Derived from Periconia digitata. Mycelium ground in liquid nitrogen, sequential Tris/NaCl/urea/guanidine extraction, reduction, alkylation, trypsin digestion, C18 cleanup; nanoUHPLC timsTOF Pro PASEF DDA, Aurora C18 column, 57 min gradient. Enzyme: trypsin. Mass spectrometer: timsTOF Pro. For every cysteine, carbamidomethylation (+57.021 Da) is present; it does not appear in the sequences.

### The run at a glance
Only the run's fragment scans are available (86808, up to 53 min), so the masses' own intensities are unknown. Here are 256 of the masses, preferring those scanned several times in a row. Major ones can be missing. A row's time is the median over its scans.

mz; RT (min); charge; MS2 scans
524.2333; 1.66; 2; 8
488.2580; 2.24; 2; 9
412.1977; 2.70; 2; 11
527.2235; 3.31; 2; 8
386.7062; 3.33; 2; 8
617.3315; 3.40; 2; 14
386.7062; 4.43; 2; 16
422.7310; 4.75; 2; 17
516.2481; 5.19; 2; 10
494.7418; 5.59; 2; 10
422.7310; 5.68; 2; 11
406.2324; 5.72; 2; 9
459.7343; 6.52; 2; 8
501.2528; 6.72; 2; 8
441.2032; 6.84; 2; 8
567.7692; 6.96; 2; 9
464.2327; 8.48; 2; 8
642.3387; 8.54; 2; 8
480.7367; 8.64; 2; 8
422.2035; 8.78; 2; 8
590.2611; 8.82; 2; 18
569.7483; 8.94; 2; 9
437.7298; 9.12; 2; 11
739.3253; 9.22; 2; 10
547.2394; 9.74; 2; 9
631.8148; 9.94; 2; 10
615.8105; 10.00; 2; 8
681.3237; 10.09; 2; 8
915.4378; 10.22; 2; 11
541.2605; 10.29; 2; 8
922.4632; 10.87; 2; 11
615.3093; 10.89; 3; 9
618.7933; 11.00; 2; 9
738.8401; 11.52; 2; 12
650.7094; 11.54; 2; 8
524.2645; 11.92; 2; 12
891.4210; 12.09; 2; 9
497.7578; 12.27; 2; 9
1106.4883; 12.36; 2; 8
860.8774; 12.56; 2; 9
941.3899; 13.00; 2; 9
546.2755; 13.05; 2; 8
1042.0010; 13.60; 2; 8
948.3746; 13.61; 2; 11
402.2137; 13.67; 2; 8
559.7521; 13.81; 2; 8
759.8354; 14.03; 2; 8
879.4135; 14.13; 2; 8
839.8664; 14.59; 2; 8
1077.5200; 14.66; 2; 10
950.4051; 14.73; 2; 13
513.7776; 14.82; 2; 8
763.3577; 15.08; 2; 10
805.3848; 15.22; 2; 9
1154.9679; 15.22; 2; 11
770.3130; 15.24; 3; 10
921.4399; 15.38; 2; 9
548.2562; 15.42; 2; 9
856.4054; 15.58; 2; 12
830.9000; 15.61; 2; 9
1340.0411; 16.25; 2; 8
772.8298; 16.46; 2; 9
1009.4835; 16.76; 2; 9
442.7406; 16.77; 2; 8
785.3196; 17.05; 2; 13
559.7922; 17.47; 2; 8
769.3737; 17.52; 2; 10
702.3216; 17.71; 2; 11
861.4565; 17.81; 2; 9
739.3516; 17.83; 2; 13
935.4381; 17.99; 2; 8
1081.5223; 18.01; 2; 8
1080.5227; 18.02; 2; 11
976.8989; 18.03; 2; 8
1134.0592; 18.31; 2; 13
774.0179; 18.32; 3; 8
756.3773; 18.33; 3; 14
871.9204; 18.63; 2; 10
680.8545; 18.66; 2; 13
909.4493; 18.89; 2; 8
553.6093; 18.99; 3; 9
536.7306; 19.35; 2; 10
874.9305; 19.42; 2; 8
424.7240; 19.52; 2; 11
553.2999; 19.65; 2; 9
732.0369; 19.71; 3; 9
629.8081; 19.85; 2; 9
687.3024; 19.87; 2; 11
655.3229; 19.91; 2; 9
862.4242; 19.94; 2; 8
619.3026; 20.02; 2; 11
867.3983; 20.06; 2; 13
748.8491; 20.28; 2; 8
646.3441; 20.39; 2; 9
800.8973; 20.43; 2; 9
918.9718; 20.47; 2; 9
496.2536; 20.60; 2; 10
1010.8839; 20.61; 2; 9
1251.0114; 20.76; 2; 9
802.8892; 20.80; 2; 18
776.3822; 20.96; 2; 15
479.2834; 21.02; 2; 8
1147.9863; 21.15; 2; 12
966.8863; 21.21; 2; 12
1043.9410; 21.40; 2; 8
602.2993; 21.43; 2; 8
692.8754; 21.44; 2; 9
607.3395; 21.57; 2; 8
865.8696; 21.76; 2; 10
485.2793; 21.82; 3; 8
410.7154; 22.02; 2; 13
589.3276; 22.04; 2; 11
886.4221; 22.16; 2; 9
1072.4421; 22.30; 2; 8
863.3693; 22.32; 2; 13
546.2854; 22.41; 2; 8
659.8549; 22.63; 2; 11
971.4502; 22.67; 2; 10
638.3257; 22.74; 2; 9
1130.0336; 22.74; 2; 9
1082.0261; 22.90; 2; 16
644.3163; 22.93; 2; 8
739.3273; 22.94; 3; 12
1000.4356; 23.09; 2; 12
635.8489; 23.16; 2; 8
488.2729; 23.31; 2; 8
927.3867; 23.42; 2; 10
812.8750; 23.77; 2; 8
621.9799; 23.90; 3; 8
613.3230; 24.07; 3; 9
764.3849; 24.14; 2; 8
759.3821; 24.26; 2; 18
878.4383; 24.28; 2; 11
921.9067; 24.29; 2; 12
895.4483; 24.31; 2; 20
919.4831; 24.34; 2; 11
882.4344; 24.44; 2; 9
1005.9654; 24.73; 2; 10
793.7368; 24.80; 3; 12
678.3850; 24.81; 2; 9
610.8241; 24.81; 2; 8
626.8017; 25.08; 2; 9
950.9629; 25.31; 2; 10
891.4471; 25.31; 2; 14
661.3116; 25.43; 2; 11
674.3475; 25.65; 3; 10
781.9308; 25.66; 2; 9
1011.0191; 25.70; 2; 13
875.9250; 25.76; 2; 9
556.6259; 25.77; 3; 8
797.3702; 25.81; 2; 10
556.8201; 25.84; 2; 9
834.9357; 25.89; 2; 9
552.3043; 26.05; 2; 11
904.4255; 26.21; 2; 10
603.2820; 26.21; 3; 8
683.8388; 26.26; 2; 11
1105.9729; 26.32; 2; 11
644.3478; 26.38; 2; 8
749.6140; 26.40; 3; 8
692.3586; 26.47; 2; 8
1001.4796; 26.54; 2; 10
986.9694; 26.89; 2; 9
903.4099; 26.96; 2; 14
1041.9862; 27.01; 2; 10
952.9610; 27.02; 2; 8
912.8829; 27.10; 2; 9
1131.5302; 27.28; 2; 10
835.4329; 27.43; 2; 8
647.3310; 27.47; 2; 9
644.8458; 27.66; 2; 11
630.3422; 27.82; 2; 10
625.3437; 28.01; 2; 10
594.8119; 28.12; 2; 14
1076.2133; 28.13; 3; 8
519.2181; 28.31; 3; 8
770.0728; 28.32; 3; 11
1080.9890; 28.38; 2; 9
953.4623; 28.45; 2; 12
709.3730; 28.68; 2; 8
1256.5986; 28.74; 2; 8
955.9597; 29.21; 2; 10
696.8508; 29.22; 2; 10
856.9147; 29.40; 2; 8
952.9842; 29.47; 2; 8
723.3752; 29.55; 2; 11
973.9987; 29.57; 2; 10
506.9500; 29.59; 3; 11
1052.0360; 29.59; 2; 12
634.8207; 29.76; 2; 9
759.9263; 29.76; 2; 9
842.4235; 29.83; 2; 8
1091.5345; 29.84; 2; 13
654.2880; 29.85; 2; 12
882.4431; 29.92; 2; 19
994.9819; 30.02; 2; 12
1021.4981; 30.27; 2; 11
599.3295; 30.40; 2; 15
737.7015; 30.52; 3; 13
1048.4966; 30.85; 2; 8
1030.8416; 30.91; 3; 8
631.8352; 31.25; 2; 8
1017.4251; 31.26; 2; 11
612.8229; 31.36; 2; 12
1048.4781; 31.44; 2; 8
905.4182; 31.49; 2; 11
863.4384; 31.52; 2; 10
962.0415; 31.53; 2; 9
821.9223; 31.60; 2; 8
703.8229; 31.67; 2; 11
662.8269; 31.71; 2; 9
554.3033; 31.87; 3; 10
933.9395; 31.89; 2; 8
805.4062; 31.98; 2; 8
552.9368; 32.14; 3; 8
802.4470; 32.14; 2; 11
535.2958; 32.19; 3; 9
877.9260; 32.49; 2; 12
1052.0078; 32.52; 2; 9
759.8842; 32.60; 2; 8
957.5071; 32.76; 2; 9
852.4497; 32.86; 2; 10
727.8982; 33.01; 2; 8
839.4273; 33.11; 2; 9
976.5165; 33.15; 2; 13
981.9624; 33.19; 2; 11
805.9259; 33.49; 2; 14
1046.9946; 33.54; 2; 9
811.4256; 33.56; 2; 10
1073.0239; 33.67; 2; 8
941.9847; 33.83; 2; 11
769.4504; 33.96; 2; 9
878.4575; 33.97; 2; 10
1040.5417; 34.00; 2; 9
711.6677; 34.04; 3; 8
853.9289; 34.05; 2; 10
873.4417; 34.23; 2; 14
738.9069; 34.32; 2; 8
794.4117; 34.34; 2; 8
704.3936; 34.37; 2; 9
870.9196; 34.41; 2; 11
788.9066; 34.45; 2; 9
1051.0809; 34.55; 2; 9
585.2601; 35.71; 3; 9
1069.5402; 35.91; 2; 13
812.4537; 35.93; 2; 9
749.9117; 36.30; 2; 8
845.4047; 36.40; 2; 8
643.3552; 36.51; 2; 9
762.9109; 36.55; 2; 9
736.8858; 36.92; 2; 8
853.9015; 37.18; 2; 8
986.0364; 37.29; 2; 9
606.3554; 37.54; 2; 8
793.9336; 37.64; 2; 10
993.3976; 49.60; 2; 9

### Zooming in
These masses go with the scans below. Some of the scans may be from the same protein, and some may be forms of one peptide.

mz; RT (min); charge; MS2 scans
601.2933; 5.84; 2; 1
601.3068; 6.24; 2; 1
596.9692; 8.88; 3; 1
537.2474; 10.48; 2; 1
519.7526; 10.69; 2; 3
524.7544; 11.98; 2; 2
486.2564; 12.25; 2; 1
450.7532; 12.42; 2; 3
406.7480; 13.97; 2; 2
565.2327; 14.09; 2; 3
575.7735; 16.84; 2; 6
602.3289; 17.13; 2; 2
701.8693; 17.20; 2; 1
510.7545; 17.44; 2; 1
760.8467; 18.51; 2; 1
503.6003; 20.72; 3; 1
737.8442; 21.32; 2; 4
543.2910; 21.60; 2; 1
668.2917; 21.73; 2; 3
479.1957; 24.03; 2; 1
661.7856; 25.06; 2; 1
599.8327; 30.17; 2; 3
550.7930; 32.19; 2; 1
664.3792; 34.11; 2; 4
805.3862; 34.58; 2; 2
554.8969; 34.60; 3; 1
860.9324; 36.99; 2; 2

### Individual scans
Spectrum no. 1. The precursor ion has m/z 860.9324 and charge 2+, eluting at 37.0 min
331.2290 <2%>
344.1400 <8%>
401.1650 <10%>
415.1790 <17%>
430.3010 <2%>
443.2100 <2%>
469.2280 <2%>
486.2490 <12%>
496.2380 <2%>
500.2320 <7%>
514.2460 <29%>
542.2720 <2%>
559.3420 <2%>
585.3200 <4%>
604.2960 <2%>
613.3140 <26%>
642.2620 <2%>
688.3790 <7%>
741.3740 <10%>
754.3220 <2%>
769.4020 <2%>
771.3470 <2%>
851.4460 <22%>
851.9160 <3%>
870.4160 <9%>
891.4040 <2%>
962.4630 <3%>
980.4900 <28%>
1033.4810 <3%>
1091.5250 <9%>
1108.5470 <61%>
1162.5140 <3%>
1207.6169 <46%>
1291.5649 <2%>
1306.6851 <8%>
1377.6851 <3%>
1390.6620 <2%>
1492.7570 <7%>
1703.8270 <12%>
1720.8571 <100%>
Marked peaks: 331.2290 = y3 +LAK; 430.3010 = y4 +V; 559.3420 = y5 +E; 688.3790 = y6 +E; 851.4460 = y7 +Y; 980.4900 = y8 +E; 1108.5470 = y9 +Q; 1207.6169 = y10 +V; 1306.6851 = y11 +V; 1492.7570 = y13 +DA; 344.1400 = b3 +LDD; 415.1790 = b4 +A; 514.2460 = b5 +V; 613.3140 = b6 +V; 741.3740 = b7 +Q; 870.4160 = b8 +E; 1033.4810 = b9 +Y; 1162.5140 = b10 +E; 1291.5649 = b11 +E; 1091.5250 = y9-NH3; 496.2380 = b5-H2O; 585.3200 = a6; 851.9160 = precursor-H2O²⁺; 1720.8571 = precursor; 401.1650 = int(DDAV)
Candidate: LDDAVVQEYEEVLAK
Confidence in the match: 99%
Not ruled out: n/a
Source protein: glycine--tRNA ligase (PDIGIT_LOCUS6980, A0A9W4UGK9)

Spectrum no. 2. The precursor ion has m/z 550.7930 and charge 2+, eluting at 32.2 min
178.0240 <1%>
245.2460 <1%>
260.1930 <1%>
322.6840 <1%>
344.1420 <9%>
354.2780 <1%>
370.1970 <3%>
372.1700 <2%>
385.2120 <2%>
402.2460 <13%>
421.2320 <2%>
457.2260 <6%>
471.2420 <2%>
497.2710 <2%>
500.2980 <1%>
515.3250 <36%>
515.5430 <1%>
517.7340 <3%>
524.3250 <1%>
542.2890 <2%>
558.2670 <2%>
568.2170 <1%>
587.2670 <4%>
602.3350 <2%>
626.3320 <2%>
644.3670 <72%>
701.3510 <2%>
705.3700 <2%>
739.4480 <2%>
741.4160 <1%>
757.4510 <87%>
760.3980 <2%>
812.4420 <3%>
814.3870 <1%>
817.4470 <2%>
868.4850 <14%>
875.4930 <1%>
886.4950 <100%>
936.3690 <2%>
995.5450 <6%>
Marked peaks: 402.2460 = y3 +LNR; 515.3250 = y4 +L; 644.3670 = y5 +E; 322.6840 = y5²⁺; 757.4510 = y6 +L; 886.4950 = y7 +E; 344.1420 = b3 +DVE; 457.2260 = b4 +L; 812.4420 = b7 +ELL; 385.2120 = y3-NH3; 739.4480 = y6-H2O; 868.4850 = y7-H2O; 542.2890 = precursor-NH3²⁺; 471.2420 = int(VELE)
Candidate: DVELELLNR
Confidence in the match: 99%
Not ruled out: n/a
Source protein: glycine--tRNA ligase (PDIGIT_LOCUS6980, A0A9W4UGK9)

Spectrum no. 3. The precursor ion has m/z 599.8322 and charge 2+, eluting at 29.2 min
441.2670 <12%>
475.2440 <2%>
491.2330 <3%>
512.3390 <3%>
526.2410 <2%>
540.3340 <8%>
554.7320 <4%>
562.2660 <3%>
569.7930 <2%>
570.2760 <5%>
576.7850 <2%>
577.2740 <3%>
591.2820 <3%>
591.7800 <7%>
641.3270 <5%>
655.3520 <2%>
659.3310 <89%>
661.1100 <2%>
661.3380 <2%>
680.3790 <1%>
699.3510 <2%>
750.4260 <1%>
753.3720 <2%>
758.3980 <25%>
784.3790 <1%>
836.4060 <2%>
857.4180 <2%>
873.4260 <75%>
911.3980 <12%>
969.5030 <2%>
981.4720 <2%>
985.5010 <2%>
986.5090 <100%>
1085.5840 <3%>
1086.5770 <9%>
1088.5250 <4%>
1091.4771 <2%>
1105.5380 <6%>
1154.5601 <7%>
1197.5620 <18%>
Marked peaks: 475.2440 = y5; 659.3310 = y7 +PS; 758.3980 = y8 +V; 873.4260 = y9 +D; 986.5090 = y10 +I; 1085.5840 = y11 +V; 441.2670 = b4; 540.3340 = b5 +V; 641.3270 = y7-H2O; 512.3390 = a5
Candidate: IVIDVPSVGDGK
Confidence in the match: 99%
Not ruled out: n/a
Source protein: glycine--tRNA ligase (PDIGIT_LOCUS6980, A0A9W4UGK9)

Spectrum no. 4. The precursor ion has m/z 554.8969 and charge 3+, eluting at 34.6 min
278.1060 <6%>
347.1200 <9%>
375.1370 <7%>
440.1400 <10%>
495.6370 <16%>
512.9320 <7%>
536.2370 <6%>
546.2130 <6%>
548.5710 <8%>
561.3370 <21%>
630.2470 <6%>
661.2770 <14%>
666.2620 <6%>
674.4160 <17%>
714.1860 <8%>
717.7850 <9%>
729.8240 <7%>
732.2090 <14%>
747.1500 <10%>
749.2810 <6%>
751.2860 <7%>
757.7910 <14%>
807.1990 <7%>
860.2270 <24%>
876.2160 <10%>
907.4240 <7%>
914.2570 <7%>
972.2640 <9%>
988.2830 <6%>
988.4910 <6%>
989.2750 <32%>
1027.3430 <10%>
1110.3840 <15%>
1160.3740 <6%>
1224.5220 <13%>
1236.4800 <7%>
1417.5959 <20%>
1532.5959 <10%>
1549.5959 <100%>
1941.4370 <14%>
Marked peaks: 561.3370 = y5; 674.4160 = y6 +L; 717.7850 = y12²⁺; 1549.5959 = y13 +D; 860.2270 = b7; 989.2750 = b8 +E; 1532.5959 = y13-NH3
Candidate: IDNYDGEELGLLMK and an iron(III) ion in place of three protons (+52.911 Da), position not fixed by the fragments
Confidence in the match: 40%
Not ruled out: n/a
Source protein: glycine--tRNA ligase (PDIGIT_LOCUS6980, A0A9W4UGK9), if the peptide is right

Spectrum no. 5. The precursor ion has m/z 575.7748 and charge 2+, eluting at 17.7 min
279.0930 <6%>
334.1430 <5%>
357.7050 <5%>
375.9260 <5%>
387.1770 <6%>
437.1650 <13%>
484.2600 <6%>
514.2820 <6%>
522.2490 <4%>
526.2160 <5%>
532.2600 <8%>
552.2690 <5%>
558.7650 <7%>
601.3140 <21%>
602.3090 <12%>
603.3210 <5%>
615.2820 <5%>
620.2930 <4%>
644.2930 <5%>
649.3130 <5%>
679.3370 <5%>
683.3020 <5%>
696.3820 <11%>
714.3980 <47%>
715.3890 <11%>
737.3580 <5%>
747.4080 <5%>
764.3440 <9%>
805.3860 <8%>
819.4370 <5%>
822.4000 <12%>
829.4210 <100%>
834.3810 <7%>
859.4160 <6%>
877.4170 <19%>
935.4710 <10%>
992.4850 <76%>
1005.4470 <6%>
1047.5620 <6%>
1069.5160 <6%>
Marked peaks: 514.2820 = y4; 601.3140 = y5 +S; 714.3980 = y6 +L; 357.7050 = y6²⁺; 829.4210 = y7 +D; 992.4850 = y8 +Y; 532.2600 = y9²⁺ +A; 437.1650 = b4; 696.3820 = y6-H2O
Candidate: SAYDLSVHMK
Confidence in the match: 99%
Not ruled out: n/a
Source protein: glycine--tRNA ligase (PDIGIT_LOCUS6980, A0A9W4UGK9)

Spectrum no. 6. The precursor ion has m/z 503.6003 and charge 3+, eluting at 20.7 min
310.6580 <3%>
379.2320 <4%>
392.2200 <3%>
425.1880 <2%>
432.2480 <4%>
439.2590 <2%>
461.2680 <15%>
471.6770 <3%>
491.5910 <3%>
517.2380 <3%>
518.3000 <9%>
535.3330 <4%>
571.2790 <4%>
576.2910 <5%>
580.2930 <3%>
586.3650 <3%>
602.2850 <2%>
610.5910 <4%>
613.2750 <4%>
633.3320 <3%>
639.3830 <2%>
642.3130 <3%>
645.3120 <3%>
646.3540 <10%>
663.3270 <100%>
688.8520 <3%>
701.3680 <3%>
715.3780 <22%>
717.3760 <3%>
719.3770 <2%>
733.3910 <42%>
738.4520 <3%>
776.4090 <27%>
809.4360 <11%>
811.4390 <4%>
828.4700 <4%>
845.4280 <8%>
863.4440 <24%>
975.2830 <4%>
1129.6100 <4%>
Marked peaks: 461.2680 = y4; 576.2910 = y5 +D; 663.3270 = y6 +S; 776.4090 = y7 +L; 863.4440 = y8 +S; 719.3770 = y13²⁺; 518.3000 = b5; 646.3540 = b6 +Q; 733.3910 = b7 +S; 645.3120 = y6-H2O; 845.4280 = y8-H2O; 715.3780 = b7-H2O; 828.4700 = b8-H2O; 580.2930 = b11-NH3²⁺
Candidate: APHVLQSLSDQVSK
Confidence in the match: 99%
Not ruled out: n/a
Source protein: EDC4-like protein pdc1 beta-propeller domain-containing protein (PDIGIT_LOCUS6962, A0A9W4UDB8)

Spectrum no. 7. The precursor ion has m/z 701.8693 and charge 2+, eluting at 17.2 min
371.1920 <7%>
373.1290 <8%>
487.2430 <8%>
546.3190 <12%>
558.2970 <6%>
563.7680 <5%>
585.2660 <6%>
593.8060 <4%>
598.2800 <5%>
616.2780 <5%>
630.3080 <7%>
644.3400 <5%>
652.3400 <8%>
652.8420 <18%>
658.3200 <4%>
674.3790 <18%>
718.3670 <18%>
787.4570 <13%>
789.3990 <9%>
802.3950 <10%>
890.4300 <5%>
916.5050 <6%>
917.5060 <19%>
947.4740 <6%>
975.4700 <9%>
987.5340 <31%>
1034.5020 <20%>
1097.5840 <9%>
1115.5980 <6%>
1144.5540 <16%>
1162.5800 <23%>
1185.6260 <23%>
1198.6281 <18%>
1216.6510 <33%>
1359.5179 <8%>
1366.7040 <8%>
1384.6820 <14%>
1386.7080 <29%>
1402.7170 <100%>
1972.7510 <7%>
Marked peaks: 546.3190 = y5; 674.3790 = y6 +Q; 787.4570 = y7 +L; 916.5050 = y8 +E; 987.5340 = y9 +A; 1115.5980 = y10 +Q; 558.2970 = y10²⁺; 1216.6510 = y11 +T; 652.3400 = y12²⁺ +S; 487.2430 = b5; 616.2780 = b6 +E; 1185.6260 = b11; 1097.5840 = y10-H2O; 1198.6281 = y11-H2O; 598.2800 = b6-H2O; 371.1920 = int(ELQ)
Candidate: VSTQAELQSQIAK
Confidence in the match: 99%
Not ruled out: n/a
Source protein: EDC4-like protein pdc1 beta-propeller domain-containing protein (PDIGIT_LOCUS6962, A0A9W4UDB8)

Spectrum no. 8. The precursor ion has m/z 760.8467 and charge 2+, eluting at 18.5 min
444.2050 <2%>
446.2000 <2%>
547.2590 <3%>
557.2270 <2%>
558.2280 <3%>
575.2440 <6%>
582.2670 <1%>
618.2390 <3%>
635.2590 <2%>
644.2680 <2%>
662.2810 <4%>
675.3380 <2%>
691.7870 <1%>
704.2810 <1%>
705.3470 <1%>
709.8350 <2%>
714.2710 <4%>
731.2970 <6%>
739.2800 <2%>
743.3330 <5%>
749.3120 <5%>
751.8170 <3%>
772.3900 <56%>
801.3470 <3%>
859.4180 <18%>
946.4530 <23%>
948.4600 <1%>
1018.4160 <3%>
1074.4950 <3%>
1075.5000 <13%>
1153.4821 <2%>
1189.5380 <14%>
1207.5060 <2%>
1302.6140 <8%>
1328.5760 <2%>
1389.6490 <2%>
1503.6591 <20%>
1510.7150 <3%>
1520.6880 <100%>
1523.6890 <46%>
Marked peaks: 675.3380 = y6; 772.3900 = y7 +P; 859.4180 = y8 +S; 946.4530 = y9 +S; 1075.5000 = y10 +E; 1189.5380 = y11 +N; 1302.6140 = y12 +L; 1389.6490 = y13 +S; 446.2000 = b4; 575.2440 = b5 +E; 662.2810 = b6 +S; 749.3120 = b7 +S; 1018.4160 = b10 +PGD; 557.2270 = b5-H2O; 558.2280 = b5-NH3; 644.2680 = b6-H2O; 731.2970 = b7-H2O; 1328.5760 = b13-H2O; 1520.6880 = precursor; 444.2050 = int(SLNE)
Candidate: MSLNESSPGDQSLR
Confidence in the match: 99%
Not ruled out: n/a
Source protein: EDC4-like protein pdc1 beta-propeller domain-containing protein (PDIGIT_LOCUS6962, A0A9W4UDB8)

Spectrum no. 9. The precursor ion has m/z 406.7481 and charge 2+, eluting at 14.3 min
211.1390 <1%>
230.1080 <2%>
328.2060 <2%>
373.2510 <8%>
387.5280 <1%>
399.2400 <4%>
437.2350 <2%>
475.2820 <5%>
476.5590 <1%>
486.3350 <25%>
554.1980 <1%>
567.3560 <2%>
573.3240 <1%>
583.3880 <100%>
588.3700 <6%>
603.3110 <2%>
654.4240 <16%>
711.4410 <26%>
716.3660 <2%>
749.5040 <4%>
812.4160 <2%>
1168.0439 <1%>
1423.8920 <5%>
Marked peaks: 373.2510 = y3 +VVR; 486.3350 = y4 +L; 583.3880 = y5 +P; 654.4240 = y6 +A; 711.4410 = y7 +G; 230.1080 = b3 +TGA
Candidate: TGAPLVVR
Confidence in the match: 99%
Not ruled out: n/a
Source protein: glycine--tRNA ligase (PDIGIT_LOCUS6980, A0A9W4UGK9)

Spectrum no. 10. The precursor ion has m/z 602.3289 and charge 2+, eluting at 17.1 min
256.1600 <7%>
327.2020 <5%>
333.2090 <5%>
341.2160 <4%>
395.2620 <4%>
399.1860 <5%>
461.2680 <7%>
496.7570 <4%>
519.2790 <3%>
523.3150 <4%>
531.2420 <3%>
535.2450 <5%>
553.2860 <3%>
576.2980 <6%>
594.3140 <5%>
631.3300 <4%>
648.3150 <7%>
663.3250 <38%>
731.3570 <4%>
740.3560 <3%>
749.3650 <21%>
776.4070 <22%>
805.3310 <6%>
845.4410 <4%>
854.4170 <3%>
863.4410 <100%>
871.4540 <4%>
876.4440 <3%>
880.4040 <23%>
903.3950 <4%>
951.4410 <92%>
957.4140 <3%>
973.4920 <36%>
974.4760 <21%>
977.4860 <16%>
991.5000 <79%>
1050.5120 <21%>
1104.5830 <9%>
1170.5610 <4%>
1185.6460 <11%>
Relative to scan 6, the neutral mass is about 305.14 Da lighter. The peaks in common include scan 6's y4, y5, y6, y7 and y8. Moved by the same mass: scan 6's b6 to 341.2160 (b3 here).
Marked peaks: 333.2090 = y3 +VSK; 461.2680 = y4 +Q; 576.2980 = y5 +D; 663.3250 = y6 +S; 776.4070 = y7 +L; 863.4410 = y8 +S; 991.5000 = y9 +Q; 1104.5830 = y10 +L; 341.2160 = b3 +VLQ; 871.4540 = b8; 973.4920 = y9-H2O; 974.4760 = y9-NH3; 523.3150 = b5-H2O; 854.4170 = b8-NH3
Candidate: VLQSLSDQVSK
Confidence in the match: 99%
Not ruled out: n/a
Source protein: EDC4-like protein pdc1 beta-propeller domain-containing protein (PDIGIT_LOCUS6962, A0A9W4UDB8)

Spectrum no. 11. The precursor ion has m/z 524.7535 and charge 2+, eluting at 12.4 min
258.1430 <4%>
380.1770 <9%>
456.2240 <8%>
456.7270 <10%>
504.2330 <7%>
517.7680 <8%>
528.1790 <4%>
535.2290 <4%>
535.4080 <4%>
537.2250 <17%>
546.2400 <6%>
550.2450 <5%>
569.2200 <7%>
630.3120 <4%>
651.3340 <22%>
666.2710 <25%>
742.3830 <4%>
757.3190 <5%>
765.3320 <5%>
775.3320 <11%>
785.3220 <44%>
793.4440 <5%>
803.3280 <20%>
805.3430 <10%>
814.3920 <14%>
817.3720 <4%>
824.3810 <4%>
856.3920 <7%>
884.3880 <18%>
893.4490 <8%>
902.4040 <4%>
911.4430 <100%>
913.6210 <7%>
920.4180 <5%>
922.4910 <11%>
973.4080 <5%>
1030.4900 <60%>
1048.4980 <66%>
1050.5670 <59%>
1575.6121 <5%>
Marked peaks: 651.3340 = y5; 814.3920 = y6 +Y; 911.4430 = y7 +P; 456.2240 = y7²⁺; 803.3280 = b6; 902.4040 = b7 +V; 785.3220 = b6-H2O; 884.3880 = b7-H2O; 775.3320 = a6; 1048.4980 = precursor; 569.2200 = int(YFEE); 666.2710 = int(PYFEE)
Candidate: HPYFEEVK
Confidence in the match: 99%
Not ruled out: n/a
Source protein: glycine--tRNA ligase (PDIGIT_LOCUS6980, A0A9W4UGK9)

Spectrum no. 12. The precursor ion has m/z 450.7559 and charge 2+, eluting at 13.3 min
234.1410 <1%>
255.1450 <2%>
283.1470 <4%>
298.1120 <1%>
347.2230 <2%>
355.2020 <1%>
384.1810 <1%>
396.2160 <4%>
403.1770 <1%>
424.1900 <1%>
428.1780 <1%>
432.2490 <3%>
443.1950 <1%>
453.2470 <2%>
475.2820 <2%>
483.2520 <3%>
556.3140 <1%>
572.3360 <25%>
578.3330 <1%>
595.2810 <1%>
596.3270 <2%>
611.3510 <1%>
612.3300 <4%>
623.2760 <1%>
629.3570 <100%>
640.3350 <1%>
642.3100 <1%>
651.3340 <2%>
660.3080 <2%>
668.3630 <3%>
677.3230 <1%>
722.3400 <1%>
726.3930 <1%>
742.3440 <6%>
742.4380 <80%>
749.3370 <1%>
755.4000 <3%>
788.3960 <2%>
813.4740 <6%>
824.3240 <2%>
Marked peaks: 234.1410 = y2 +SK; 347.2230 = y3 +L; 475.2820 = y4 +Q; 572.3360 = y5 +P; 629.3570 = y6 +G; 742.4380 = y7 +L; 813.4740 = y8 +A; 611.3510 = y6-H2O; 612.3300 = y6-NH3
Candidate: SALGPQLSK
Confidence in the match: 99%
Not ruled out: n/a
Source protein: EDC4-like protein pdc1 beta-propeller domain-containing protein (PDIGIT_LOCUS6962, A0A9W4UDB8)

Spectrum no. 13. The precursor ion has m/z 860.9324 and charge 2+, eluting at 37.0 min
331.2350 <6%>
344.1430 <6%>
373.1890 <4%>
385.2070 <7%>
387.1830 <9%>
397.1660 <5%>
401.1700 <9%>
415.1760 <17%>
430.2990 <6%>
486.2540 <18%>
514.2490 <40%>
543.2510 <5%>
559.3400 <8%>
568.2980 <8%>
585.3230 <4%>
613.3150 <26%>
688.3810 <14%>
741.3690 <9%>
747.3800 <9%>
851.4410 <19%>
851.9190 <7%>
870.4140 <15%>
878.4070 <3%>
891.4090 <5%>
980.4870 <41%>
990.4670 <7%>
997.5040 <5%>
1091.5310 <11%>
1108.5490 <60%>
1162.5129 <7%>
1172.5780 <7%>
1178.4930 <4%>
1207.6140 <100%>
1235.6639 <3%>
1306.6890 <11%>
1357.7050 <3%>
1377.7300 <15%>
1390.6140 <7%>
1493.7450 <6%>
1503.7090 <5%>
The same precursor as scan 1 and at about the same time. The peaks in common include that scan's y4, y5, y6, y7, y8, y9, y10 and y11.
Marked peaks: 331.2350 = y3 +LAK; 430.2990 = y4 +V; 559.3400 = y5 +E; 688.3810 = y6 +E; 851.4410 = y7 +Y; 980.4870 = y8 +E; 1108.5490 = y9 +Q; 1207.6140 = y10 +V; 1306.6890 = y11 +V; 1377.7300 = y12 +A; 344.1430 = b3 +LDD; 415.1760 = b4 +A; 514.2490 = b5 +V; 613.3150 = b6 +V; 741.3690 = b7 +Q; 870.4140 = b8 +E; 1162.5129 = b10 +YE; 1390.6140 = b12 +EV; 1503.7090 = b13 +L; 1091.5310 = y9-NH3; 397.1660 = b4-H2O; 387.1830 = a4; 486.2540 = a5; 585.3230 = a6; 851.9190 = precursor-H2O²⁺; 385.2070 = int(DAVV)
Candidate: LDDAVVQEYEEVLAK
Confidence in the match: 99%
Not ruled out: n/a
Source protein: glycine--tRNA ligase (PDIGIT_LOCUS6980, A0A9W4UGK9)

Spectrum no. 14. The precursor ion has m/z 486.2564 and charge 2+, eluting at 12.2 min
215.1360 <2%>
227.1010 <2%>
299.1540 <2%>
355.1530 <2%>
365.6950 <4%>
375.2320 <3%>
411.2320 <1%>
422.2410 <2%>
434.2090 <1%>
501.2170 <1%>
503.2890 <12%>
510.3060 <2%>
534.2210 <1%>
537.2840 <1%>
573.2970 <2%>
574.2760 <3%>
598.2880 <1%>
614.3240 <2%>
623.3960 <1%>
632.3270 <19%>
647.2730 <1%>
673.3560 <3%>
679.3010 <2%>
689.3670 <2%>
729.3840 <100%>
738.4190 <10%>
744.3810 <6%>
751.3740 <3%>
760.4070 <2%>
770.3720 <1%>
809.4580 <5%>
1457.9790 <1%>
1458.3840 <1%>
Marked peaks: 375.2320 = y3 +VTR; 503.2890 = y4 +Q; 632.3270 = y5 +E; 729.3840 = y6 +P; 614.3240 = y5-H2O; 215.1360 = a2; 227.1010 = int(PE)
Candidate: EIPEQVTR
Confidence in the match: 80%
Not ruled out: n/a
Source protein: EDC4-like protein pdc1 beta-propeller domain-containing protein (PDIGIT_LOCUS6962, A0A9W4UDB8), if the peptide is right

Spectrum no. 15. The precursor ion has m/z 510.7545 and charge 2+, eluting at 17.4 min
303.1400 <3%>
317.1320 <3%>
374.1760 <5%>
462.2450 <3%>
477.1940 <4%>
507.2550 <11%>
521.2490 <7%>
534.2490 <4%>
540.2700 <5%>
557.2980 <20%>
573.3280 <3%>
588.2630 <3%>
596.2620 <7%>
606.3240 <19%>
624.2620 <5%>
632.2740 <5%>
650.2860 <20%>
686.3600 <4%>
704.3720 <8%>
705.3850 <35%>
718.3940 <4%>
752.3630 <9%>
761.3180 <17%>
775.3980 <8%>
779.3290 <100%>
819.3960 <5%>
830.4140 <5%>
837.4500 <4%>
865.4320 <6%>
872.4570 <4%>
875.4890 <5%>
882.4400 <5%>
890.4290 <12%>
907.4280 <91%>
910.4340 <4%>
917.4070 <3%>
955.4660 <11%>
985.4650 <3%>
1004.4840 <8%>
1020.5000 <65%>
Marked peaks: 650.2860 = y6; 779.3290 = y7 +E; 907.4280 = y8 +K; 632.2740 = y6-H2O; 317.1320 = y6-NH3²⁺; 761.3180 = y7-H2O
Candidate: LKENNGSMK
Confidence in the match: 55%
Not ruled out: n/a
Source protein: NADP-dependent oxidoreductase domain-containing protein (PDIGIT_LOCUS11683, A0A9W4XP54), if the peptide is right

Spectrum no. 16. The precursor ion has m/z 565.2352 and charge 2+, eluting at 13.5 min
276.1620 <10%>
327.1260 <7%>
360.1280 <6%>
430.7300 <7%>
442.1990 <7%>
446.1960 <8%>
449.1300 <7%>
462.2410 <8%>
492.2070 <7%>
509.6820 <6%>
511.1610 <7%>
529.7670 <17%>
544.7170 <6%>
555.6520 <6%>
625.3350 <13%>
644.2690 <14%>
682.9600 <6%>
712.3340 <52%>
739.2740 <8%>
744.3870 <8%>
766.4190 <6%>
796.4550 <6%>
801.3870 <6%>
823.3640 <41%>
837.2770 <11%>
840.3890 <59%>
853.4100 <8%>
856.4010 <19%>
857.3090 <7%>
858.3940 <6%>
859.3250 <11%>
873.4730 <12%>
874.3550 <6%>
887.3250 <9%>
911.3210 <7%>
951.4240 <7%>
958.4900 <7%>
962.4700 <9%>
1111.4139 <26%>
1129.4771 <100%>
Marked peaks: 276.1620 = y2 +TR; 462.2410 = y3 +W; 712.3340 = y5 +SY; 840.3890 = y6 +Q; 823.3640 = y6-NH3; 951.4240 = y7-H2O; 837.2770 = b6-NH3; 1129.4771 = precursor
Candidate: CEQSYWTR
Confidence in the match: 95%
Not ruled out: n/a
Source protein: glycine--tRNA ligase (PDIGIT_LOCUS6980, A0A9W4UGK9)

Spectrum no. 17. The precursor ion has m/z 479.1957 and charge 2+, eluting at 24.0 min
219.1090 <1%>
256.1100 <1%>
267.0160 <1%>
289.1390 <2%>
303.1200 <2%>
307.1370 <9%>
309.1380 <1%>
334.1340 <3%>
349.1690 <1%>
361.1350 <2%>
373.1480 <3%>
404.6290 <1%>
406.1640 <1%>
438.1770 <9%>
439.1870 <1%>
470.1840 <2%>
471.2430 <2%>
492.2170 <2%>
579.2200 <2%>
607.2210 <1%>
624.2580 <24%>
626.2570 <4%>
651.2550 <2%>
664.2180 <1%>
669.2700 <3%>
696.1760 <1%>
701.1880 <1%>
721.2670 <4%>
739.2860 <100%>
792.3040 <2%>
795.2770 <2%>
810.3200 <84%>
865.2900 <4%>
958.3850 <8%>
Marked peaks: 307.1370 = y2 +CK; 438.1770 = y3 +M; 624.2580 = y4 +W; 739.2860 = y5 +D; 810.3200 = y6 +A; 219.1090 = b2 +FA; 334.1340 = b3 +D; 651.2550 = b5 +WM; 607.2210 = y4-NH3; 721.2670 = y5-H2O; 361.1350 = y5-H2O²⁺; 792.3040 = y6-H2O; 470.1840 = precursor-H2O²⁺; 373.1480 = int(ADW)
Candidate: FADWMCK
Confidence in the match: 99%
Not ruled out: n/a
Source protein: glycine--tRNA ligase (PDIGIT_LOCUS6980, A0A9W4UGK9)

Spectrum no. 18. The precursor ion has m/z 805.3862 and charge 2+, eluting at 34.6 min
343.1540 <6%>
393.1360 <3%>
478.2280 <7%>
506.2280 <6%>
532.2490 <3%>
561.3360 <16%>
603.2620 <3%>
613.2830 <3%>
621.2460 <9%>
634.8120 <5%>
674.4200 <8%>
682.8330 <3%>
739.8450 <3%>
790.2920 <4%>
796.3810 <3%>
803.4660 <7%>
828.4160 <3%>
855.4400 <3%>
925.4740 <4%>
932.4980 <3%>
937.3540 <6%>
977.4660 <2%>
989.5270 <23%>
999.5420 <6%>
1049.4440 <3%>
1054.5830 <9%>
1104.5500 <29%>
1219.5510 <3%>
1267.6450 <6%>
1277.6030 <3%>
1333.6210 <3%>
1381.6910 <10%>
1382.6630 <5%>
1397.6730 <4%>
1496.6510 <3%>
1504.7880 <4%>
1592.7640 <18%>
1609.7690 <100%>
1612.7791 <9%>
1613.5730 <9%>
Marked peaks: 561.3360 = y5; 674.4200 = y6 +L; 803.4660 = y7 +E; 932.4980 = y8 +E; 989.5270 = y9 +G; 1104.5500 = y10 +D; 1267.6450 = y11 +Y; 1381.6910 = y12 +N; 343.1540 = b3 +IDN; 506.2280 = b4 +Y; 621.2460 = b5 +D; 1049.4440 = b9; 1219.5510 = b11 +GL; 682.8330 = y12-NH3²⁺; 739.8450 = y13-H2O²⁺; 790.2920 = b7-NH3; 478.2280 = a4; 796.3810 = precursor-H2O²⁺; 1609.7690 = precursor; 393.1360 = int(DNY)
Candidate: IDNYDGEELGLLMK
Confidence in the match: 99%
Not ruled out: n/a
Source protein: glycine--tRNA ligase (PDIGIT_LOCUS6980, A0A9W4UGK9)

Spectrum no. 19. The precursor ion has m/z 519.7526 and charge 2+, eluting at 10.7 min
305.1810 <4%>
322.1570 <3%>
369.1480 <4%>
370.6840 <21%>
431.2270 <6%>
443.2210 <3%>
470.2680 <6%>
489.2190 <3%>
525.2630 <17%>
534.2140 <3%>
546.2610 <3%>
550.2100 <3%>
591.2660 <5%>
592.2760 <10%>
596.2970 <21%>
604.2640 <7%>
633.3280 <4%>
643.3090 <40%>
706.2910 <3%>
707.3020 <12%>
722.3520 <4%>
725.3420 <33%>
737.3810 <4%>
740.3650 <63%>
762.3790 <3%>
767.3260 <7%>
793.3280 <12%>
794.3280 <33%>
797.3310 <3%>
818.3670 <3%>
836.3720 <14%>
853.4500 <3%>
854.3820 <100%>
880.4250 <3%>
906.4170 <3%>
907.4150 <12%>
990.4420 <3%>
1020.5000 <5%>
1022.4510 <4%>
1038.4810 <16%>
Marked peaks: 305.1810 = y3 +ASK; 596.2970 = y5 +YQ; 725.3420 = y6 +E; 854.3820 = y7 +E; 836.3720 = y7-H2O; 550.2100 = int(EEYQ)
Candidate: ALEEYQASK
Confidence in the match: 99%
Not ruled out: n/a
Source protein: Stress-response A/B barrel domain-containing protein (PDIGIT_LOCUS7977, A0A9W4UFC2)
Probable co-eluting peptide: MLSDAETDR, 2+, precursor 519.23. Ions: 591.2660 = y5; 706.2910 = y6; 793.3280 = y7; 906.4170 = y8

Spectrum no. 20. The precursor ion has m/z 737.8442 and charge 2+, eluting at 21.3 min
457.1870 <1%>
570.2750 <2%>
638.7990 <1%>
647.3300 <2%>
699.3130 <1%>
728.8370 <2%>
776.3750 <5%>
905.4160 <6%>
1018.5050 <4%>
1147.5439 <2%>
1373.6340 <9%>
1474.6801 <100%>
Marked peaks: 647.3300 = y5; 776.3750 = y6 +E; 905.4160 = y7 +E; 1018.5050 = y8 +L; 1147.5439 = y9 +E; 638.7990 = y10²⁺ +E; 1373.6340 = y11 +P; 457.1870 = b4; 570.2750 = b5 +L; 699.3130 = b6 +E; 728.8370 = precursor-H2O²⁺; 1474.6801 = precursor
Candidate: TPEELEEEEITR
Confidence in the match: 99%
Not ruled out: n/a
Source protein: EDC4-like protein pdc1 beta-propeller domain-containing protein (PDIGIT_LOCUS6962, A0A9W4UDB8)

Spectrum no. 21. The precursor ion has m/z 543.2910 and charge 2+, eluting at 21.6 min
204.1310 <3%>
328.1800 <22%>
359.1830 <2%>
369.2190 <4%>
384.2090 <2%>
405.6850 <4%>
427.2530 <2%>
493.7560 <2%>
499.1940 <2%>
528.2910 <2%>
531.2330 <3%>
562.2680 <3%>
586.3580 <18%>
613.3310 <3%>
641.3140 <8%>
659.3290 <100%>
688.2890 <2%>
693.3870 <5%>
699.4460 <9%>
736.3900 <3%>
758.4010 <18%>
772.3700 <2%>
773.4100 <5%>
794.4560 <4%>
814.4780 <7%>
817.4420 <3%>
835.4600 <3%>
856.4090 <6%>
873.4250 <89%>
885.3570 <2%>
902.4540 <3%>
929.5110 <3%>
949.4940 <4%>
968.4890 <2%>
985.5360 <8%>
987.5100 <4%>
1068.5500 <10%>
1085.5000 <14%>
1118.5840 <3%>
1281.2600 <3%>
Relative to scan 3, this peptide measures about 113.08 Da lighter. The peaks in common include that scan's y7, y8 and y9. Shifted by that mass: scan 3's b4 to 328.1800 (b3 here), b5 to 427.2530 (b4 here).
Marked peaks: 204.1310 = y2 +GK; 562.2680 = y6; 659.3290 = y7 +P; 758.4010 = y8 +V; 873.4250 = y9 +D; 493.7560 = y10²⁺ +I; 328.1800 = b3 +VID; 427.2530 = b4 +V; 641.3140 = y7-H2O; 856.4090 = y9-NH3; 968.4890 = y10-H2O
Candidate: VIDVPSVGDGK
Confidence in the match: 99%
Not ruled out: n/a
Source protein: glycine--tRNA ligase (PDIGIT_LOCUS6980, A0A9W4UGK9)

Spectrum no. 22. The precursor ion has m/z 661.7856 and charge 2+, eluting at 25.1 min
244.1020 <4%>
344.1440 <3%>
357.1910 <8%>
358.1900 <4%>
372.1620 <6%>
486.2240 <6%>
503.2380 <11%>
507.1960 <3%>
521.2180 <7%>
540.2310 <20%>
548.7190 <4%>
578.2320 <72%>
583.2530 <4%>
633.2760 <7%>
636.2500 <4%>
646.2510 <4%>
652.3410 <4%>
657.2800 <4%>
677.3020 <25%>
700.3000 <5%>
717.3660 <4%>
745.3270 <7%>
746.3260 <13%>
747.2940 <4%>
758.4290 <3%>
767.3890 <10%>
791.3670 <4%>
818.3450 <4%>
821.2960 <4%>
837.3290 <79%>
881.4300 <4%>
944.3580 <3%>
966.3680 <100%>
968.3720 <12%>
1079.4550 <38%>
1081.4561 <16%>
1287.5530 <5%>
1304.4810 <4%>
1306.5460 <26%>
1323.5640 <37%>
Marked peaks: 521.2180 = y4; 578.2320 = y5 +G; 677.3020 = y6 +V; 837.3290 = y7 +C; 966.3680 = y8 +E; 1079.4550 = y9 +I; 540.2310 = y9²⁺; 633.2760 = y10²⁺ +W; 244.1020 = b2 +GW; 357.1910 = b3 +I; 486.2240 = b4 +E; 646.2510 = b5 +C; 745.3270 = b6 +V; 944.3580 = b8-H2O
Candidate: GWIECVGCADR
Confidence in the match: 99%
Not ruled out: n/a
Source protein: glycine--tRNA ligase (PDIGIT_LOCUS6980, A0A9W4UGK9)

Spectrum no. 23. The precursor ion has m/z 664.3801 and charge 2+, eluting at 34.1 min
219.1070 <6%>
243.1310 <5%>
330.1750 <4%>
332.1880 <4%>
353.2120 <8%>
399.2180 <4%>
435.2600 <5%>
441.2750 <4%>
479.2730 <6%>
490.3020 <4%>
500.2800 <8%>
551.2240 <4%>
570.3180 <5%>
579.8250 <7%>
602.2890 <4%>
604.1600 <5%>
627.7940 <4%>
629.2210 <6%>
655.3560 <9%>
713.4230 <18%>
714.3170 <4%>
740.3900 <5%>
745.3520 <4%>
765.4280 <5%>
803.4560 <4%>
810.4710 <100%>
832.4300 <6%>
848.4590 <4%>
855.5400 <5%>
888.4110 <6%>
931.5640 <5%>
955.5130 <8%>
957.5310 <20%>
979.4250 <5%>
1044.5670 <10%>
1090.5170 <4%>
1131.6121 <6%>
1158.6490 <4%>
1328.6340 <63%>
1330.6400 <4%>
Marked peaks: 713.4230 = y7; 810.4710 = y8 +P; 957.5310 = y9 +F; 479.2730 = y9²⁺; 1044.5670 = y10 +S; 399.2180 = y4-NH3; 570.3180 = y11-H2O²⁺; 353.2120 = b4-H2O; 500.2800 = b5-H2O
Candidate: GILSFPPTVAPTK
Confidence in the match: 90%
Not ruled out: n/a
Source protein: glycine--tRNA ligase (PDIGIT_LOCUS6980, A0A9W4UGK9)

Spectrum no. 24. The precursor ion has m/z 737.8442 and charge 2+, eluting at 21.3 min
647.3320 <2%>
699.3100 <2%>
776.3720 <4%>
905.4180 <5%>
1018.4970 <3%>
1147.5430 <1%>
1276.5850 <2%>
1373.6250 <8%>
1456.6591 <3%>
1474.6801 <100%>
Same precursor as scan 20 and at about the same time. Recurring here: scan 20's b6, y5, y6, y7, y8, y9 and y11.
Marked peaks: 647.3320 = y5; 776.3720 = y6 +E; 905.4180 = y7 +E; 1018.4970 = y8 +L; 1147.5430 = y9 +E; 1276.5850 = y10 +E; 1373.6250 = y11 +P; 699.3100 = b6; 1474.6801 = precursor
Candidate: TPEELEEEEITR
Confidence in the match: 99%
Not ruled out: n/a
Source protein: EDC4-like protein pdc1 beta-propeller domain-containing protein (PDIGIT_LOCUS6962, A0A9W4UDB8)

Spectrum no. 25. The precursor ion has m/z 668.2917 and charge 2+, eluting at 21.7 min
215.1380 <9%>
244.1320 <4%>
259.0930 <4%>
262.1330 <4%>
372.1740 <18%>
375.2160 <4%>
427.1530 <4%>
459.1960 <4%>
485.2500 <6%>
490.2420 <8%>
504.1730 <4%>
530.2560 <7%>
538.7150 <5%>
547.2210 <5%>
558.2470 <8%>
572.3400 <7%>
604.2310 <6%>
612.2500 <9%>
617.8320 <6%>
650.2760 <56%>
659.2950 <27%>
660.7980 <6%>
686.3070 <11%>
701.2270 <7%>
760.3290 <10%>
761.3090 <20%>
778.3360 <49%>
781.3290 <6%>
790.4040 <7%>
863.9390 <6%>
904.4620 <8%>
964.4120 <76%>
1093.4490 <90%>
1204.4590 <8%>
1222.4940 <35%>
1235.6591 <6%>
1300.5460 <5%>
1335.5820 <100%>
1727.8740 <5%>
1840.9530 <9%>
Marked peaks: 262.1330 = y2 +DK; 375.2160 = y3 +I; 490.2420 = y4 +D; 650.2760 = y5 +C; 778.3360 = y6 +Q; 964.4120 = y7 +W; 1093.4490 = y8 +E; 1222.4940 = y9 +E; 372.1740 = b3 +IEE; 558.2470 = b4 +W; 686.3070 = b5 +Q; 760.3290 = y6-H2O; 761.3090 = y6-NH3; 538.7150 = y8-NH3²⁺; 215.1380 = a2; 530.2560 = a4; 659.2950 = precursor-H2O²⁺; 1335.5820 = precursor; 504.1730 = int(CDID)
Candidate: IEEWQCDIDK
Confidence in the match: 99%
Not ruled out: n/a
Source protein: glycine--tRNA ligase (PDIGIT_LOCUS6980, A0A9W4UGK9)

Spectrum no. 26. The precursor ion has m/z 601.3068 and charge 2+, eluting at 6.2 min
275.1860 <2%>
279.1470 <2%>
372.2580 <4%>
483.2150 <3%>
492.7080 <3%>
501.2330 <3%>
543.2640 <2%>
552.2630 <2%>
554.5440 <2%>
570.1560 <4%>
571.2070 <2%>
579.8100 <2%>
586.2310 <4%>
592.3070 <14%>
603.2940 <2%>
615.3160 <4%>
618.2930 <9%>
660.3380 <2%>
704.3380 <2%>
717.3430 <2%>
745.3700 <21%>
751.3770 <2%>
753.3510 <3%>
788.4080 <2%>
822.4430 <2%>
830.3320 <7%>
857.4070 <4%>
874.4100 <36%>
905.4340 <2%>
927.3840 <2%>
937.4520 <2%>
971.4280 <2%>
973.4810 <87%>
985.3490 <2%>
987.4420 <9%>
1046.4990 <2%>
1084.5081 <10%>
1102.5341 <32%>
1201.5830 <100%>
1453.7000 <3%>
Marked peaks: 372.2580 = y3 +PKK; 745.3700 = y6 +EED; 874.4100 = y7 +E; 973.4810 = y8 +V; 1102.5341 = y9 +E; 830.3320 = b7; 927.3840 = b8 +P; 1084.5081 = y9-H2O; 1201.5830 = precursor
Candidate: VEVEEEDPKK
Confidence in the match: 90%
Not ruled out: n/a
Source protein: glycine--tRNA ligase (PDIGIT_LOCUS6980, A0A9W4UGK9)

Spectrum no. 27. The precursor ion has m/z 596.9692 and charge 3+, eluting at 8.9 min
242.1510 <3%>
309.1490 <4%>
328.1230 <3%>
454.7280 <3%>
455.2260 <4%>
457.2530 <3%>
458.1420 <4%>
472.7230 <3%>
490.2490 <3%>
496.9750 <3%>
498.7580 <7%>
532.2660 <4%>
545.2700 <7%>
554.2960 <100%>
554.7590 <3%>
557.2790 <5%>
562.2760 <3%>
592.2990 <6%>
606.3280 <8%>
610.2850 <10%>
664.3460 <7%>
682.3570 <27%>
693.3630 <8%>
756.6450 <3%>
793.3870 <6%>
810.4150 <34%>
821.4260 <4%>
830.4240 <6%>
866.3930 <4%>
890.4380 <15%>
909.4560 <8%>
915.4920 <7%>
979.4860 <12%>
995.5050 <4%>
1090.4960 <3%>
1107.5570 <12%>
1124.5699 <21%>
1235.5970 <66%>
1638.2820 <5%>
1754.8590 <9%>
Marked peaks: 457.2530 = y5; 554.2960 = y6 +P; 682.3570 = y7 +Q; 810.4150 = y8 +Q; 592.2990 = y12²⁺; 242.1510 = b2 +LQ; 606.3280 = b5 +QHV; 693.3630 = b6 +S; 821.4260 = b7 +Q; 454.7280 = b8²⁺ +S; 979.4860 = b9 +A; 490.2490 = b9²⁺; 1107.5570 = b10 +Q; 1235.5970 = b11 +Q; 793.3870 = y8-NH3; 890.4380 = b8-H2O; 545.2700 = b10-H2O²⁺
Candidate: LQQHVSQSAQQPGGPAR
Confidence in the match: 99%
Not ruled out: n/a
Source protein: EDC4-like protein pdc1 beta-propeller domain-containing protein (PDIGIT_LOCUS6962, A0A9W4UDB8)

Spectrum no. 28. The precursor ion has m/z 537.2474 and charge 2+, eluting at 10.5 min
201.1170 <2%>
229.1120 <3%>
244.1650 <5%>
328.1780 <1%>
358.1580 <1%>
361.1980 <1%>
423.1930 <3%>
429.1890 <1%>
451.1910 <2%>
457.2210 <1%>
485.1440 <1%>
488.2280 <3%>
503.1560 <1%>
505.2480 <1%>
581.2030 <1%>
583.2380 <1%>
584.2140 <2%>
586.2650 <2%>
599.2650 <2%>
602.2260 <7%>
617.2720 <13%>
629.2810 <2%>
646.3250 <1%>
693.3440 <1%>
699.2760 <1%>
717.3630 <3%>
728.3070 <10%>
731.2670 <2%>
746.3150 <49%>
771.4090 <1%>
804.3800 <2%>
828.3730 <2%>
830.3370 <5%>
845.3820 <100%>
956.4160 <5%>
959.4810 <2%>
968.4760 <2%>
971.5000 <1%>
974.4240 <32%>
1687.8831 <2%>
Relative to scan 26, the neutral mass is about 128.12 Da lighter. The peaks in common include that scan's b7. Moved by the same mass: that scan's y8 to 845.3820 (y7 here), y9 to 974.4240 (y8 here).
Marked peaks: 244.1650 = y2 +PK; 488.2280 = y4 +ED; 617.2720 = y5 +E; 746.3150 = y6 +E; 845.3820 = y7 +V; 423.1930 = y7²⁺; 974.4240 = y8 +E; 229.1120 = b2 +VE; 328.1780 = b3 +V; 457.2210 = b4 +E; 586.2650 = b5 +E; 830.3370 = b7 +ED; 599.2650 = y5-H2O; 728.3070 = y6-H2O; 956.4160 = y8-H2O; 358.1580 = int(EVE); 503.1560 = int(EEED)
Candidate: VEVEEEDPK
Confidence in the match: 99%
Not ruled out: n/a
Source protein: glycine--tRNA ligase (PDIGIT_LOCUS6980, A0A9W4UGK9)

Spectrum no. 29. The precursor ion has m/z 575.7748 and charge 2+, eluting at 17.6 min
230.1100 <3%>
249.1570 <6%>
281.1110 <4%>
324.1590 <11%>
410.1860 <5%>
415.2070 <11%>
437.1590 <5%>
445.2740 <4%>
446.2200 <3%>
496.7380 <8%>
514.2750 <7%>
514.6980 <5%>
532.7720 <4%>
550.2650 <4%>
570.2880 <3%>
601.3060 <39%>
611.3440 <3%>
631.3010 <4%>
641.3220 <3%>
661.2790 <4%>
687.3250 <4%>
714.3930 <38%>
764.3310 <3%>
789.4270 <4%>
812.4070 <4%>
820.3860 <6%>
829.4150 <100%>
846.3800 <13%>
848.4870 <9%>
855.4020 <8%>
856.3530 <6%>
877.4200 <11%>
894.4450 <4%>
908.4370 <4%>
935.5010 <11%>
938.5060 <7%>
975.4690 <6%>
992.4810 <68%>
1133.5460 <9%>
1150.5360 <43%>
The same precursor as scan 5 and at about the same time. Shared peaks include that scan's b4, y4, y5, y6, y7 and y8.
Marked peaks: 415.2070 = y3 +HMK; 514.2750 = y4 +V; 601.3060 = y5 +S; 714.3930 = y6 +L; 829.4150 = y7 +D; 992.4810 = y8 +Y; 496.7380 = y8²⁺; 437.1590 = b4; 975.4690 = y8-NH3; 855.4020 = b8-H2O; 1150.5360 = precursor
Candidate: SAYDLSVHMK
Confidence in the match: 99%
Not ruled out: n/a
Source protein: glycine--tRNA ligase (PDIGIT_LOCUS6980, A0A9W4UGK9)

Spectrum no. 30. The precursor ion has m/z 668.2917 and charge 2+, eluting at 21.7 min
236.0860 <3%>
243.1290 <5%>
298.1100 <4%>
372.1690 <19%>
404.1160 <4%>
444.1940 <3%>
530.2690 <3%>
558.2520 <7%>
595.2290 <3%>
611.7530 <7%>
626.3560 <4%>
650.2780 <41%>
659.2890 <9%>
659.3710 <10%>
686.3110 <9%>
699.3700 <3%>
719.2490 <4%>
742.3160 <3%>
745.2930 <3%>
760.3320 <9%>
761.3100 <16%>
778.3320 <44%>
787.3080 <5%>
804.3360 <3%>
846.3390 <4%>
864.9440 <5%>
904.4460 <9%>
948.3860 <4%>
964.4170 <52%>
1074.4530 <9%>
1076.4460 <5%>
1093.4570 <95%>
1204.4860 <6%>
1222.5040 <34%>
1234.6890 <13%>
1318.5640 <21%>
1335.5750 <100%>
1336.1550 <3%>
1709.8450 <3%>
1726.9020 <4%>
Same precursor as scan 25 and at about the same time. The peaks in common include scan 25's b4, b5, y5, y6, y7, y8 and y9.
Marked peaks: 650.2780 = y5; 778.3320 = y6 +Q; 964.4170 = y7 +W; 1093.4570 = y8 +E; 1222.5040 = y9 +E; 611.7530 = y9²⁺; 558.2520 = b4; 686.3110 = b5 +Q; 846.3390 = b6 +C; 1074.4530 = b8 +DI; 760.3320 = y6-H2O; 761.3100 = y6-NH3; 1204.4860 = y9-H2O; 659.2890 = precursor-H2O²⁺; 1335.5750 = precursor
Candidate: IEEWQCDIDK
Confidence in the match: 99%
Not ruled out: n/a
Source protein: glycine--tRNA ligase (PDIGIT_LOCUS6980, A0A9W4UGK9)

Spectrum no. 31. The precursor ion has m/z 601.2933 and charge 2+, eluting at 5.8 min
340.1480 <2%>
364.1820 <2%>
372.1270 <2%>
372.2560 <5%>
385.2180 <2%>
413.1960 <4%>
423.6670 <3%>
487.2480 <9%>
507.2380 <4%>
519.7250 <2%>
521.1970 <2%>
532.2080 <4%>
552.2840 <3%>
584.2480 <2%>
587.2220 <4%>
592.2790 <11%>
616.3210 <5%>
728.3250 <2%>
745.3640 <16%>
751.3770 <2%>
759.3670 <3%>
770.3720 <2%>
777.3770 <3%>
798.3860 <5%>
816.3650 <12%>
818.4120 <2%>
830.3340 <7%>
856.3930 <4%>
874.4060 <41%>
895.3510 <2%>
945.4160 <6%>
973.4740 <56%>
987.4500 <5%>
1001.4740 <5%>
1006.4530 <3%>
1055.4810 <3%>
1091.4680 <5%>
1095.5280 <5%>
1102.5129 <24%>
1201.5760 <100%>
Same precursor as scan 26 and at about the same time. Shared peaks include that scan's b7, y3, y6, y7, y8 and y9.
Marked peaks: 372.2560 = y3 +PKK; 616.3210 = y5 +ED; 745.3640 = y6 +E; 874.4060 = y7 +E; 973.4740 = y8 +V; 1102.5129 = y9 +E; 830.3340 = b7; 1055.4810 = b9 +PK; 364.1820 = y6-H2O²⁺; 856.3930 = y7-H2O; 519.7250 = b9-NH3²⁺; 1201.5760 = precursor
Candidate: VEVEEEDPKK
Confidence in the match: 99%
Not ruled out: n/a
Source protein: glycine--tRNA ligase (PDIGIT_LOCUS6980, A0A9W4UGK9)

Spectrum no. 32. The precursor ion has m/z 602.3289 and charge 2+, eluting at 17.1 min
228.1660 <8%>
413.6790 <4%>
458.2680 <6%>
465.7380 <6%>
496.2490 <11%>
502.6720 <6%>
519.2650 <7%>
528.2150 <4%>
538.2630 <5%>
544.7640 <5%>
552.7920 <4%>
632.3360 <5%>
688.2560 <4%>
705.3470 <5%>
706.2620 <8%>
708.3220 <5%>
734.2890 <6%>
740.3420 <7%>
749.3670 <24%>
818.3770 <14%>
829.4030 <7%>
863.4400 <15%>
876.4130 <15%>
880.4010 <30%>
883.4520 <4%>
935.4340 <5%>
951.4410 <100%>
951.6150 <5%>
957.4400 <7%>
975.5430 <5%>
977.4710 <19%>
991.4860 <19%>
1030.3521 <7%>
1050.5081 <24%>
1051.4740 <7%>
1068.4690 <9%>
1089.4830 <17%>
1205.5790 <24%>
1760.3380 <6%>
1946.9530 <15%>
Marked peaks: 863.4400 = y8; 991.4860 = y9 +Q; 496.2490 = y9²⁺; 552.7920 = y10²⁺ +L
Candidate: VLQSLSDQVSK
Confidence in the match: 55%
Not ruled out: n/a
Source protein: EDC4-like protein pdc1 beta-propeller domain-containing protein (PDIGIT_LOCUS6962, A0A9W4UDB8), if the peptide is right

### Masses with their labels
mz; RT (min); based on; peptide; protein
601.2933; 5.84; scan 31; VEVEEEDPKK; glycine--tRNA ligase (A0A9W4UGK9)
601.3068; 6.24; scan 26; VEVEEEDPKK; glycine--tRNA ligase (A0A9W4UGK9)
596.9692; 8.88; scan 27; LQQHVSQSAQQPGGPAR; EDC4-like protein pdc1 beta-propeller domain-containing protein (A0A9W4UDB8)
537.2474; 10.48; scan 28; VEVEEEDPK; glycine--tRNA ligase (A0A9W4UGK9)
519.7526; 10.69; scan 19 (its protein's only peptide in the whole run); ALEEYQASK; Stress-response A/B barrel domain-containing protein (A0A9W4UFC2) (rests on one peptide)
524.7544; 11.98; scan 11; HPYFEEVK; glycine--tRNA ligase (A0A9W4UGK9)
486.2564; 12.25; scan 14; EIPEQVTR (uncertain); EDC4-like protein pdc1 beta-propeller domain-containing protein (A0A9W4UDB8), if the peptide is right
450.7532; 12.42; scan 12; SALGPQLSK; EDC4-like protein pdc1 beta-propeller domain-containing protein (A0A9W4UDB8)
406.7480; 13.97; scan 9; TGAPLVVR; glycine--tRNA ligase (A0A9W4UGK9)
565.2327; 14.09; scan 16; CEQSYWTR; glycine--tRNA ligase (A0A9W4UGK9)
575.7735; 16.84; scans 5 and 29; SAYDLSVHMK; glycine--tRNA ligase (A0A9W4UGK9)
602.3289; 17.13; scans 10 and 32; VLQSLSDQVSK; EDC4-like protein pdc1 beta-propeller domain-containing protein (A0A9W4UDB8)
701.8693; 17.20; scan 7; VSTQAELQSQIAK; EDC4-like protein pdc1 beta-propeller domain-containing protein (A0A9W4UDB8)
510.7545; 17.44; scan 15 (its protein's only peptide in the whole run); LKENNGSMK (uncertain); NADP-dependent oxidoreductase domain-containing protein (A0A9W4XP54), if the peptide is right (rests on one peptide)
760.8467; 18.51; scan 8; MSLNESSPGDQSLR; EDC4-like protein pdc1 beta-propeller domain-containing protein (A0A9W4UDB8)
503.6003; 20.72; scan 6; APHVLQSLSDQVSK; EDC4-like protein pdc1 beta-propeller domain-containing protein (A0A9W4UDB8)
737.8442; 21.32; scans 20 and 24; TPEELEEEEITR; EDC4-like protein pdc1 beta-propeller domain-containing protein (A0A9W4UDB8)
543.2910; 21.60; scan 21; VIDVPSVGDGK; glycine--tRNA ligase (A0A9W4UGK9)
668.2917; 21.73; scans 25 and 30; IEEWQCDIDK; glycine--tRNA ligase (A0A9W4UGK9)
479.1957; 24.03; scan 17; FADWMCK; glycine--tRNA ligase (A0A9W4UGK9)
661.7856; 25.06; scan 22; GWIECVGCADR; glycine--tRNA ligase (A0A9W4UGK9)
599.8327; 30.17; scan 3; IVIDVPSVGDGK; glycine--tRNA ligase (A0A9W4UGK9)
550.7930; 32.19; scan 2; DVELELLNR; glycine--tRNA ligase (A0A9W4UGK9)
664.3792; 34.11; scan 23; GILSFPPTVAPTK; glycine--tRNA ligase (A0A9W4UGK9)
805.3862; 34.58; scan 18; IDNYDGEELGLLMK; glycine--tRNA ligase (A0A9W4UGK9)
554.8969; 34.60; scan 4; IDNYDGEELGLLMK and an iron(III) ion in place of three protons (+52.911 Da), position not fixed by the fragments (only a guess); glycine--tRNA ligase (A0A9W4UGK9), if the peptide is right
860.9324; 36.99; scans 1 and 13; LDDAVVQEYEEVLAK; glycine--tRNA ligase (A0A9W4UGK9)

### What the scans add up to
- Scans 1, 2, 3, 5, 9, 11, 13, 16, 17, 18, 21, 22, 23, 25, 26, 28, 29, 30 and 31: 15 peptides of glycine--tRNA ligase (PDIGIT_LOCUS6980, A0A9W4UGK9). These scans cover residues 146-152, 185-194, 207-235, 339-355, 432-452, 454-461, 470-479, 518-529, 570-577 and 584-596 of its 711 residues. Scan 4 may belong here too.
- Scans 6, 7, 8, 10, 12, 20, 24 and 27: 7 peptides of EDC4-like protein pdc1 beta-propeller domain-containing protein (PDIGIT_LOCUS6962, A0A9W4UDB8). These scans cover residues 1159-1167, 1179-1192, 1261-1290, 1304-1315 and 1415-1428 of its 1451 residues. Scans 14 and 32 may belong here too.